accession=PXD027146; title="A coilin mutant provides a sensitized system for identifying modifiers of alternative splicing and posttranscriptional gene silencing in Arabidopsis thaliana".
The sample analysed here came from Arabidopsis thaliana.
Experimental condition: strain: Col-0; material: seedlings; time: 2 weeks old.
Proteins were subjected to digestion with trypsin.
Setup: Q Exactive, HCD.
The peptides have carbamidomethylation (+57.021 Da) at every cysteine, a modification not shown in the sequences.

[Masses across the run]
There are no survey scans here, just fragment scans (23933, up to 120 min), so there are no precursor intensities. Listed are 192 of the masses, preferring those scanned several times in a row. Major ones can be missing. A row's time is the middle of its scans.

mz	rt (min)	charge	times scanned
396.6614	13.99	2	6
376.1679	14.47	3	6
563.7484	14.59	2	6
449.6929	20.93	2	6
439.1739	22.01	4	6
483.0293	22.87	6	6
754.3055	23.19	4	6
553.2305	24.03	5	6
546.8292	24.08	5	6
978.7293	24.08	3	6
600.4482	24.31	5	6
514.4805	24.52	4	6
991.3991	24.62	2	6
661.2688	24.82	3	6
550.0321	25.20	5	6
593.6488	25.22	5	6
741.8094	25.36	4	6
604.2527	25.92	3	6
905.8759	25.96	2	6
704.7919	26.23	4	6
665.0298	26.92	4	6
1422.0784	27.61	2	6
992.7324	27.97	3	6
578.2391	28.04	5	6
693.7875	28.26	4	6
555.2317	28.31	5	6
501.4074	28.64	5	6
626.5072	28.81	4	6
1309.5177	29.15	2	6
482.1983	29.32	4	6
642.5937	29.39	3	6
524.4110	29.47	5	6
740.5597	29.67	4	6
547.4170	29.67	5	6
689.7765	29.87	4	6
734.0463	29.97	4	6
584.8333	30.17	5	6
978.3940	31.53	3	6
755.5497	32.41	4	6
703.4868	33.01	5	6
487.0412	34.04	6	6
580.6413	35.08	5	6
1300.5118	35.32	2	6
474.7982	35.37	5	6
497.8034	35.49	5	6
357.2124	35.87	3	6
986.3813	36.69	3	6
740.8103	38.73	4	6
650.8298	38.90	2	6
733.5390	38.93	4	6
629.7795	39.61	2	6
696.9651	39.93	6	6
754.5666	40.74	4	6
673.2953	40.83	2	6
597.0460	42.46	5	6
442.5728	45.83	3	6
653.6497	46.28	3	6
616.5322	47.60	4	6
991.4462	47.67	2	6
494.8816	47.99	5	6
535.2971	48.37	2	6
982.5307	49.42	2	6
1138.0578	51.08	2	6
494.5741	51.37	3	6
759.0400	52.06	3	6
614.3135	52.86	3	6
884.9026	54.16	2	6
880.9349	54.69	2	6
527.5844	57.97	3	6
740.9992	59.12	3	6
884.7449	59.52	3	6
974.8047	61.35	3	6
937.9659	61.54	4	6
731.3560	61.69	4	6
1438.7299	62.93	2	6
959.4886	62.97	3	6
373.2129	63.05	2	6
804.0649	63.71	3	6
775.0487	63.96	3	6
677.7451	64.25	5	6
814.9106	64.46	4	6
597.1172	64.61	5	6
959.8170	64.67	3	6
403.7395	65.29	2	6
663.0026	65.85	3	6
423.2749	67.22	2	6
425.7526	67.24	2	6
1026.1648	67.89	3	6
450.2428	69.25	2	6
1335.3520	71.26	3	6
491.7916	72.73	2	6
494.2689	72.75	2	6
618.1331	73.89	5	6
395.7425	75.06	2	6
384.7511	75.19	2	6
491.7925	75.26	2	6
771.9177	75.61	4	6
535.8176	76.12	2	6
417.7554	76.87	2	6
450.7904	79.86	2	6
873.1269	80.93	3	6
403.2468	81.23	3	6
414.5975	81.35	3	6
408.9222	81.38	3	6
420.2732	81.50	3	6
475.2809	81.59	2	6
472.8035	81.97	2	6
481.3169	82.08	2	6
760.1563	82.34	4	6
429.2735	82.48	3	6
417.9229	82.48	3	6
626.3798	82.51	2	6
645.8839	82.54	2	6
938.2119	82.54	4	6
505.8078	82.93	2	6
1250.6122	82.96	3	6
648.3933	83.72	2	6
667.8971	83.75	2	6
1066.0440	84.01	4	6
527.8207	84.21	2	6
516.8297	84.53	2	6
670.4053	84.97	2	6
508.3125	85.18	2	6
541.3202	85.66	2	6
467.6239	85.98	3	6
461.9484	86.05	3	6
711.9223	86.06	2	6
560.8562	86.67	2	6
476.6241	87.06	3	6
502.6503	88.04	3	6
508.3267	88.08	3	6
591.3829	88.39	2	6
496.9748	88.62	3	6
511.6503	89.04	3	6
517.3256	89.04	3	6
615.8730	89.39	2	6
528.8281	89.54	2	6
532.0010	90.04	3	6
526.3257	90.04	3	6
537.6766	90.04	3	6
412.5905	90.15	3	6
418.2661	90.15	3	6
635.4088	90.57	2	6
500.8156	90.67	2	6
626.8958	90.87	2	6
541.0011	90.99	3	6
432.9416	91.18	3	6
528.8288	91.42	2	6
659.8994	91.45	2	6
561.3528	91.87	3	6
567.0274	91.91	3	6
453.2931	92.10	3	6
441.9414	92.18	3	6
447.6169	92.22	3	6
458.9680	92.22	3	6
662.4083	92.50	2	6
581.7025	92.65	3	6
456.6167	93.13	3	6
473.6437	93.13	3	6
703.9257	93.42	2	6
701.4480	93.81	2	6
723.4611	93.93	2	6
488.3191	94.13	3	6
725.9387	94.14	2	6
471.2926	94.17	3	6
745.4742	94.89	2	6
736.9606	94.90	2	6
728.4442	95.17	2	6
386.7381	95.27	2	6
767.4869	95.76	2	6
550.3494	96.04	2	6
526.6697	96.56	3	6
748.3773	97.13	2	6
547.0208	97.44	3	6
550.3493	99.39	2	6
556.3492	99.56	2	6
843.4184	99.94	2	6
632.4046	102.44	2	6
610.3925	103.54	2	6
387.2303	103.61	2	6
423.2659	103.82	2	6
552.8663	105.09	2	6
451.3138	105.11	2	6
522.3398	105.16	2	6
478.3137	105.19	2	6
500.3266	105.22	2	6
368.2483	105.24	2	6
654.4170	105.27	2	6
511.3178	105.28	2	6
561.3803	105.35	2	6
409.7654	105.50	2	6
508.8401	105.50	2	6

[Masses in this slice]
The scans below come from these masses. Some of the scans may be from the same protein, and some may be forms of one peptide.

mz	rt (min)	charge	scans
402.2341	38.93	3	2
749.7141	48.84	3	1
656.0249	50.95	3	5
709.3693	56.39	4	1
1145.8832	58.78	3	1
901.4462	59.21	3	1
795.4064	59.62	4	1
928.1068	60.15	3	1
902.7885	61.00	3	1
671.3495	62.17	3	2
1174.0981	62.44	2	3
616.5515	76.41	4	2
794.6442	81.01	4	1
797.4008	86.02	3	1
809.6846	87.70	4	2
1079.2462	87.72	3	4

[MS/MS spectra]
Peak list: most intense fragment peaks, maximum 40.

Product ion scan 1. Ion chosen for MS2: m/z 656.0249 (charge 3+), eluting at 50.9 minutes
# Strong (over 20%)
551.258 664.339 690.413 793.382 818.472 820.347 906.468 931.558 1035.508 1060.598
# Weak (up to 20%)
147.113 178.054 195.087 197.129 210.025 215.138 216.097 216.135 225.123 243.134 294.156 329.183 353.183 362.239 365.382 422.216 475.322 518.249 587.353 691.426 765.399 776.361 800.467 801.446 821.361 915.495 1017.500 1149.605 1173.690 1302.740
Call: HGVQELEIELQSQLSKK (99%)
Peak assignments: 147.113 [y1], 362.239 [y3], 475.322 [y4], 690.413 [y6], 818.472 [y7], 931.558 [y8], 1060.598 [y9], 1173.690 [y10], 587.353 [y10^2+], 1302.740 [y11], 195.087 [b2], 294.156 [b3], 422.216 [b4], 551.258 [b5], 664.339 [b6], 793.382 [b7], 906.468 [b8], 1035.508 [b9], 800.467 [y7-H2O], 801.446 [y7-NH3], 776.361 [b7-NH3], 1017.500 [b9-H2O], 215.138 [EL-CO internal], 216.097 [QS internal], 216.135 [SK internal], 225.123 [EL-H2O internal], 243.134 [EL internal], 329.183 [LQS internal]

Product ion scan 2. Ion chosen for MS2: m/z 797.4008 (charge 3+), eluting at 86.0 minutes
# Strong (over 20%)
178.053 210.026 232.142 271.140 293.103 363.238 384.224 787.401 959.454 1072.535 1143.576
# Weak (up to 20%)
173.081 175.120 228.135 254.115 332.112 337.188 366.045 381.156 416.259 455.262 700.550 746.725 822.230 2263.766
Call: [Carbamyl]-VQLAETYLSQAALGDANADAIGR (35%)
Peak assignments: 175.120 [y1], 232.142 [y2], 416.259 [y4], 787.401 [y8], 959.454 [y10], 1072.535 [y11], 1143.576 [y12], 271.140 [b2], 384.224 [b3], 455.262 [b4], 254.115 [b2-NH3]

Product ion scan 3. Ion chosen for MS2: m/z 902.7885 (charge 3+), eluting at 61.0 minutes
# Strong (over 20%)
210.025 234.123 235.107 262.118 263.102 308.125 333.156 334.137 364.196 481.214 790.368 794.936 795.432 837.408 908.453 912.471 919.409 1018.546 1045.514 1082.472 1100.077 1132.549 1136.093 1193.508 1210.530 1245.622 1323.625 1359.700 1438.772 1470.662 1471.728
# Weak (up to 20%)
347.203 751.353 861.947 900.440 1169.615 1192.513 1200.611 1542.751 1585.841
Call: SGYEAYLVTHNLLISHAEAVEAYR (90%)
Peak assignments: 837.408 [y7], 908.453 [y8], 1045.514 [y9], 1132.549 [y10], 1245.622 [y11], 1585.841 [y14], 861.947 [y15^2+], 912.471 [y16^2+], 1018.546 [y18^2+], 1100.077 [y19^2+], 308.125 [b3]
Likely co-fragmented peptide: NFAFIQYEAQEDATR, charge 2, m/z 901.92; its peaks: 262.118 [b2], 333.156 [b3], 347.203 [y3], 790.368 [y7], 919.409 [y8], 1082.472 [y9], 1210.530 [y10], 1323.625 [y11]

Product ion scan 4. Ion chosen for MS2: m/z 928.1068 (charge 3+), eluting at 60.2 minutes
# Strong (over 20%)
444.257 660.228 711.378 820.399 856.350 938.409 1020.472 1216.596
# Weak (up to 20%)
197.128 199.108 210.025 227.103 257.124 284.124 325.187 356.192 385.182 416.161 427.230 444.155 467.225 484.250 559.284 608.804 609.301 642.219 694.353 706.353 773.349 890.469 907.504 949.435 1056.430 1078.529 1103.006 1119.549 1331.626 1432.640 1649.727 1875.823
Call: GAQQVNLPVPEGCTDPVAENFDPTAR (99%)
Peak assignments: 444.257 [y4], 559.284 [y5], 706.353 [y6], 820.399 [y7], 949.435 [y8], 1020.472 [y9], 1119.549 [y10], 1216.596 [y11], 608.804 [y11^2+], 1331.626 [y12], 1649.727 [y15], 1875.823 [y17], 938.409 [y17^2+], 257.124 [b3], 385.182 [b4], 484.250 [b5], 711.378 [b7], 907.504 [b9], 427.230 [y4-NH3], 467.225 [b5-NH3], 694.353 [b7-NH3], 890.469 [b9-NH3], 197.128 [PV internal], 199.108 [PT internal], 227.103 [PE internal], 284.124 [PEG internal], 325.187 [NLP internal], 356.192 [QQV internal], 444.155 [PEGC internal], 660.228 [PEGCTD internal], 609.301 [y11^2+ 13C]

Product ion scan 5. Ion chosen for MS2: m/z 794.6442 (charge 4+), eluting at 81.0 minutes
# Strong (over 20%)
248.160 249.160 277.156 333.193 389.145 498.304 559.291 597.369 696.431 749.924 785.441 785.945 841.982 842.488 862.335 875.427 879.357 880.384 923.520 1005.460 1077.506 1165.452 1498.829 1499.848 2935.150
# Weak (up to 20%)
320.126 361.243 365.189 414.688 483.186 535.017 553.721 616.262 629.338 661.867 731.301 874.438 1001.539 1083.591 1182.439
Call: QYNLDNMMDGFYIAPAFMDKLVVHITK picked at isotope +1 (90%)
Peak assignments: 248.160 [y2], 361.243 [y3], 498.304 [y4], 597.369 [y5], 696.431 [y6], 1498.829 [y13], 749.924 [y13^2+], 785.441 [y14^2+], 841.982 [y15^2+], 923.520 [y16^2+], 879.357 [b7], 1182.439 [b10], 389.145 [b3-NH3], 616.262 [b5-H2O], 731.301 [b6-NH3], 862.335 [b7-NH3], 1165.452 [b10-NH3], 249.160 [YI-CO internal], 277.156 [YI internal], 483.186 [DGFY internal], 785.945 [y14^2+ 13C], 842.488 [y15^2+ 13C]

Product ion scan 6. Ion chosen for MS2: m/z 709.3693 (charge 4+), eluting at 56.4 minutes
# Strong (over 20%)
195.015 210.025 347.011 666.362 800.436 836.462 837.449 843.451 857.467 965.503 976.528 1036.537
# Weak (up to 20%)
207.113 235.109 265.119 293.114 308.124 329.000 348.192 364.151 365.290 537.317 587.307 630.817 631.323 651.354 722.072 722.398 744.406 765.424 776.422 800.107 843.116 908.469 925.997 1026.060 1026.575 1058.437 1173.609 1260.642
Compared with scan 3, this peptide measures about 128.10 Da heavier. The peaks in common include that scan's b3. Moved by the same mass, divided by the ion's charge: scan 3's y7 to 965.503 (y8 here), y8 to 1036.537 (y9 here), y9 to 1173.609 (y10 here), y10 to 1260.642 (y11 here), y15^2+ to 925.997 (y16^2+ here).
Call: SGYEAYLVTHNLLISHAEAVEAYRK (99%)
Peak assignments: 537.317 [y4], 666.362 [y5], 765.424 [y6], 836.462 [y7], 965.503 [y8], 1036.537 [y9], 1173.609 [y10], 587.307 [y10^2+], 1260.642 [y11], 630.817 [y11^2+], 800.436 [y14^2+], 857.467 [y15^2+], 925.997 [y16^2+], 976.528 [y17^2+], 651.354 [y17^3+], 1026.060 [y18^2+], 722.072 [y19^3+], 776.422 [y20^3+], 800.107 [y21^3+], 843.116 [y22^3+], 308.124 [b3], 207.113 [AY-CO internal], 235.109 [AY internal], 265.119 [YE-CO internal], 293.114 [YE internal], 348.192 [AYL internal], 364.151 [YEA internal], 631.323 [y11^2+ 13C], 843.451 [y22^3+ 13C]

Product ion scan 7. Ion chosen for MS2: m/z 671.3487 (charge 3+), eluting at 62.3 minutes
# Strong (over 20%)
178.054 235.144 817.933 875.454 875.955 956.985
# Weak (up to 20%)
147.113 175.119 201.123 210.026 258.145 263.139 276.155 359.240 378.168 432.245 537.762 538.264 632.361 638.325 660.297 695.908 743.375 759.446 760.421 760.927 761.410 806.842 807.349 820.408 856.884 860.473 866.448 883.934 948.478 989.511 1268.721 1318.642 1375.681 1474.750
Call: VYDDEVRKFVESLGVEK (99%)
Peak assignments: 147.113 [y1], 276.155 [y2], 432.245 [y4], 632.361 [y6], 761.410 [y7], 860.473 [y8], 695.908 [y12^2+], 760.421 [y13^2+], 817.933 [y14^2+], 875.454 [y15^2+], 956.985 [y16^2+], 638.325 [y16^3+], 263.139 [b2], 378.168 [b3], 258.145 [y2-H2O], 866.448 [y15-H2O^2+], 948.478 [y16-NH3^2+], 235.144 [a2], 201.123 [SL internal], 760.927 [y13^2+ 13C], 875.955 [y15^2+ 13C]

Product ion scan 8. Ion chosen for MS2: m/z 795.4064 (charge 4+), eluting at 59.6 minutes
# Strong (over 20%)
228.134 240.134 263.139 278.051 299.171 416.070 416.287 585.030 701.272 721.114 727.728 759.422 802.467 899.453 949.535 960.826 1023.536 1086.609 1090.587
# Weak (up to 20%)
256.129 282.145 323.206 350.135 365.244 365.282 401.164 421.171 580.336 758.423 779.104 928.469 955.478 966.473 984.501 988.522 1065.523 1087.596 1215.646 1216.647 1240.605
Call: NLAPSSEGGGEPPKGSLGSAIDAHFGSLEGLVK (90%)
Peak assignments: 416.287 [y4], 802.467 [y8], 949.535 [y9], 1090.587 [y22^2+], 899.453 [y28^3+], 928.469 [y29^3+], 960.826 [y30^3+], 984.501 [y31^3+], 228.134 [b2], 299.171 [b3], 282.145 [b3-NH3], 256.129 [APS internal], 323.206 [PPK internal], 401.164 [PSSE internal]

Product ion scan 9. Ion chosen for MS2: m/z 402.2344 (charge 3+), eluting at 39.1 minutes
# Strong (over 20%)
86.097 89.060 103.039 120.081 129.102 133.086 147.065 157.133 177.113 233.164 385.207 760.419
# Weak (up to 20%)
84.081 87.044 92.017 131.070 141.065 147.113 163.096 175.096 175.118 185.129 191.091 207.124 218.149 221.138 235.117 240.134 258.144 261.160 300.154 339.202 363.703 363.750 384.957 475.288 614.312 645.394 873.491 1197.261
Call: FLAIDAVEKAK (99%)
Peak assignments: 147.113 [y1], 218.149 [y2], 475.288 [y4], 645.394 [y6], 760.419 [y7], 873.491 [y8], 261.160 [b2], 129.102 [y1-H2O], 233.164 [a2], 300.154 [AID internal], 84.081 [immonium K-NH3], 86.097 [immonium L/I], 120.081 [immonium F]

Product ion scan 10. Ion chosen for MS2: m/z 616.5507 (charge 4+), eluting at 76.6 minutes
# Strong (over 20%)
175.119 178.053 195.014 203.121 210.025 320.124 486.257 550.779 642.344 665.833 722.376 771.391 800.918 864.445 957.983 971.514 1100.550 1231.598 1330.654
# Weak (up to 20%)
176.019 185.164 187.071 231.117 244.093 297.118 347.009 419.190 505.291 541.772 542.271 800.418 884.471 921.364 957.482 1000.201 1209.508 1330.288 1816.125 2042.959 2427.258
Call: DGFVMGEGAGVLVMESLEHAMKR (99%)
Peak assignments: 175.119 [y1], 505.291 [y4], 642.344 [y5], 771.391 [y6], 884.471 [y7], 971.514 [y8], 486.257 [y8^2+], 1100.550 [y9], 550.779 [y9^2+], 1231.598 [y10], 1330.654 [y11], 665.833 [y11^2+], 722.376 [y12^2+], 800.418 [y14^2+], 864.445 [y16^2+], 957.482 [y18^2+], 320.124 [b3], 419.190 [b4], 541.772 [y9-H2O^2+], 542.271 [y9-NH3^2+], 187.071 [GE internal], 203.121 [VM-CO internal], 231.117 [VM internal], 244.093 [GEG internal], 957.983 [y18^2+ 13C]

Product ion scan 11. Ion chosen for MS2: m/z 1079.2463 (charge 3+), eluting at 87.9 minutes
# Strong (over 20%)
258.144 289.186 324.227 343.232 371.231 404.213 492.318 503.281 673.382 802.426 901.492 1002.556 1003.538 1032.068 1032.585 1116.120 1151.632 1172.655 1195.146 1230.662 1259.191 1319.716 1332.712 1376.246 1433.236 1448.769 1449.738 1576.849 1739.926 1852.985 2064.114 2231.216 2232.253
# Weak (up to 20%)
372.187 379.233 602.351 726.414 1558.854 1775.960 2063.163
Call: SIGINSFGASAPAPLLYKEFGITVEAVVDAAK (99%)
Peak assignments: 289.186 [y3], 404.213 [y4], 503.281 [y5], 602.351 [y6], 673.382 [y7], 802.426 [y8], 901.492 [y9], 1002.556 [y10], 1172.655 [y12], 1319.716 [y13], 1448.769 [y14], 1576.849 [y15], 1739.926 [y16], 1852.985 [y17], 2063.163 [y19], 1032.068 [y19^2+], 2231.216 [y21], 1116.120 [y21^2+], 1151.632 [y22^2+], 1195.146 [y23^2+], 1230.662 [y24^2+], 1259.191 [y25^2+], 1332.712 [y26^2+], 1376.246 [y27^2+], 1433.236 [y28^2+], 258.144 [b3], 371.231 [b4], 2064.114 [b20], 1558.854 [y15-H2O], 343.232 [a4], 324.227 [PLL internal], 372.187 [GINS internal], 379.233 [PAPL internal], 492.318 [PAPLL internal]

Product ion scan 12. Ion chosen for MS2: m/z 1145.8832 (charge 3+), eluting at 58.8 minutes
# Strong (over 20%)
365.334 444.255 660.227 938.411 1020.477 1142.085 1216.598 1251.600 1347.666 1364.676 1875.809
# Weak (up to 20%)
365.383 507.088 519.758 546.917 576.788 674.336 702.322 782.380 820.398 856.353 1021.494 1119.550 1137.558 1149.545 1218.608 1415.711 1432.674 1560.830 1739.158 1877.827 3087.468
Compared with scan 4, the neutral mass is about 653.33 Da heavier. The peaks in common include scan 4's y4, y7, y9, y10, y11, y17 and y17^2+. Moved by the same mass: scan 4's b5 to 1137.558 (b11 here), b9 to 1560.830 (b15 here).
Call: GTFYGKGAQQVNLPVPEGCTDPVAENFDPTAR (90%)
Peak assignments: 444.255 [y4], 820.398 [y7], 1020.477 [y9], 1119.550 [y10], 1216.598 [y11], 1432.674 [y13], 1875.809 [y17], 938.411 [y17^2+], 782.380 [b8], 519.758 [b10^2+], 1137.558 [b11], 1251.600 [b12], 1364.676 [b13], 1560.830 [b15], 1021.494 [b10-NH3], 1347.666 [b13-NH3], 674.336 [b13-NH3^2+], 660.227 [PEGCTD internal]

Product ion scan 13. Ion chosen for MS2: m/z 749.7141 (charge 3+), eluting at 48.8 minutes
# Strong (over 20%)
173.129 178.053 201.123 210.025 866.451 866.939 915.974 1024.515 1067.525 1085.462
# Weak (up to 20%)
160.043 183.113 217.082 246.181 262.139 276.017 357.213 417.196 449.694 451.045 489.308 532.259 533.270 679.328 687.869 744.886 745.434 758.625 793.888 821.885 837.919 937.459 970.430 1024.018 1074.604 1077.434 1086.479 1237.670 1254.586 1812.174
Call: LSSEVGWNHYDTIKELEVK (99%)
Peak assignments: 246.181 [y2], 745.434 [y6], 1074.604 [y9], 1237.670 [y10], 687.869 [y11^2+], 744.886 [y12^2+], 837.919 [y13^2+], 866.451 [y14^2+], 915.974 [y15^2+], 1024.018 [y17^2+], 1067.525 [y18^2+], 201.123 [b2], 417.196 [b4], 357.213 [y3-H2O], 183.113 [b2-H2O], 173.129 [a2], 1024.515 [y17^2+ 13C]

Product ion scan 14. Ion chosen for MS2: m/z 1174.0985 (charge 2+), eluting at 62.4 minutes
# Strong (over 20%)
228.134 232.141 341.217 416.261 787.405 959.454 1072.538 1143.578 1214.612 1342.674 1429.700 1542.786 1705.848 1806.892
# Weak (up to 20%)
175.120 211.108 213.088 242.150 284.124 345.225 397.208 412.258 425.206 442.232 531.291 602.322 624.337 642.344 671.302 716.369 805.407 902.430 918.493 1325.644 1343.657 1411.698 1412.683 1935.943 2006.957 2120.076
Call: VQLAETYLSQAALGDANADAIGR (99%)
Peak assignments: 175.120 [y1], 232.141 [y2], 345.225 [y3], 416.261 [y4], 531.291 [y5], 602.322 [y6], 716.369 [y7], 787.405 [y8], 902.430 [y9], 959.454 [y10], 1072.538 [y11], 1143.578 [y12], 1214.612 [y13], 1342.674 [y14], 1429.700 [y15], 1542.786 [y16], 1705.848 [y17], 1806.892 [y18], 1935.943 [y19], 2006.957 [y20], 2120.076 [y21], 228.134 [b2], 341.217 [b3], 412.258 [b4], 642.344 [b6], 805.407 [b7], 918.493 [b8], 1325.644 [y14-NH3], 1411.698 [y15-H2O], 1412.683 [y15-NH3], 211.108 [b2-NH3], 624.337 [b6-H2O], 242.150 [QL internal], 442.232 [QLAE internal]

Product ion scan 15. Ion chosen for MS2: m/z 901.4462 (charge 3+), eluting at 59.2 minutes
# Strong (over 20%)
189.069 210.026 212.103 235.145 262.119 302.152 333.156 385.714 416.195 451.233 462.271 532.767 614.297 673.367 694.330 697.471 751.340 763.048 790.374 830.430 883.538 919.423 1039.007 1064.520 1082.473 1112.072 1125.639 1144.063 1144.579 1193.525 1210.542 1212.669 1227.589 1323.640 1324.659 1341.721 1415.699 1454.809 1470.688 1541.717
Call: MGINPIMM[Oxidation]SAGELESGNAGEPAKLIR (50%); or MGINPIM[Oxidation]MSAGELESGNAGEPAKLIR (40%)
Peak assignments, assuming the first: 697.471 [y6], 883.538 [y8], 1125.639 [y11], 1212.669 [y12], 1341.721 [y13], 1454.809 [y14], 1039.007 [y20^2+], 189.069 [b2], 302.152 [b3], 416.195 [b4]
Likely co-fragmented peptide: NFAFIQYEAQEDATR, charge 2, m/z 901.92; its peaks: 262.119 [b2], 333.156 [b3], 790.374 [y7], 1082.473 [y9], 1210.542 [y10], 1470.688 [y12], 1541.717 [y13]

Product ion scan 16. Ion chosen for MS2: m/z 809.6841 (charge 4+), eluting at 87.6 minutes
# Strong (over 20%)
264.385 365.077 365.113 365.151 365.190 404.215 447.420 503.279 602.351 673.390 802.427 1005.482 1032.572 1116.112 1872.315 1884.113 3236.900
The same neutral mass as scan 11, in a different charge state and at about the same time. Recurring here: scan 11's y4, y5, y6, y7, y8 and y21^2+.
Call: SIGINSFGASAPAPLLYKEFGITVEAVVDAAK (60%)
Peak assignments: 404.215 [y4], 503.279 [y5], 602.351 [y6], 673.390 [y7], 802.427 [y8], 1116.112 [y21^2+], 1005.482 [b11]

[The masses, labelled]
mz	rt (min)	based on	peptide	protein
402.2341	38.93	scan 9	FLAIDAVEKAK	TKL-1 (or a close relative)
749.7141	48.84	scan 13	LSSEVGWNHYDTIKELEVK	RPL13AB
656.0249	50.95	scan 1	HGVQELEIELQSQLSKK	KRT9 of Homo sapiens (or a close relative), a contaminant
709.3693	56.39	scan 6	SGYEAYLVTHNLLISHAEAVEAYRK	BGLU23
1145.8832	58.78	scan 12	GTFYGKGAQQVNLPVPEGCTDPVAENFDPTAR	RCA
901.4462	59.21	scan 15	MGINPIMM[Oxidation]SAGELESGNAGEPAKLIR (site uncertain)	RCA
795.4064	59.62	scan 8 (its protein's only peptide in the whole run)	NLAPSSEGGGEPPKGSLGSAIDAHFGSLEGLVK	MSD1 (rests on one peptide)
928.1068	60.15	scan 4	GAQQVNLPVPEGCTDPVAENFDPTAR	RCA
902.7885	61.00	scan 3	SGYEAYLVTHNLLISHAEAVEAYR	BGLU23
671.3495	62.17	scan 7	VYDDEVRKFVESLGVEK	RCA
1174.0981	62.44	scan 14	VQLAETYLSQAALGDANADAIGR	RCA
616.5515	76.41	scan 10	DGFVMGEGAGVLVMESLEHAMKR	KAS1
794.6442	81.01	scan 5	QYNLDNMMDGFYIAPAFMDKLVVHITK picked at isotope +1	RCA
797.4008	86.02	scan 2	[Carbamyl]-VQLAETYLSQAALGDANADAIGR (only a guess)	RCA, if the peptide is right
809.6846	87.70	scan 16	SIGINSFGASAPAPLLYKEFGITVEAVVDAAK (uncertain)	TKL-1, if the peptide is right
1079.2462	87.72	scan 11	SIGINSFGASAPAPLLYKEFGITVEAVVDAAK	TKL-1

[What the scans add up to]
- Scans 3 and 6: 2 peptides of Beta-glucosidase 23 (BGLU23, Q9SR37). These scans cover residues 235-259 of its 524 residues.
- Scans 4, 5, 7, 12, 14 and 15: 6 peptides of Ribulose bisphosphate carboxylase/oxygenase activase, chloroplastic (RCA, P10896). These scans cover residues 121-147, 182-207, 352-368 and 410-464 of its 474 residues. Scan 2 may belong here too.
- Scans 9 and 11: 2 peptides of Transketolase-1, chloroplastic (TKL-1, Q8RWV0). These scans cover residues 90-100 and 707-738 of its 741 residues. 1 of the peptides could also come from a close relative. Scan 16 may belong here too.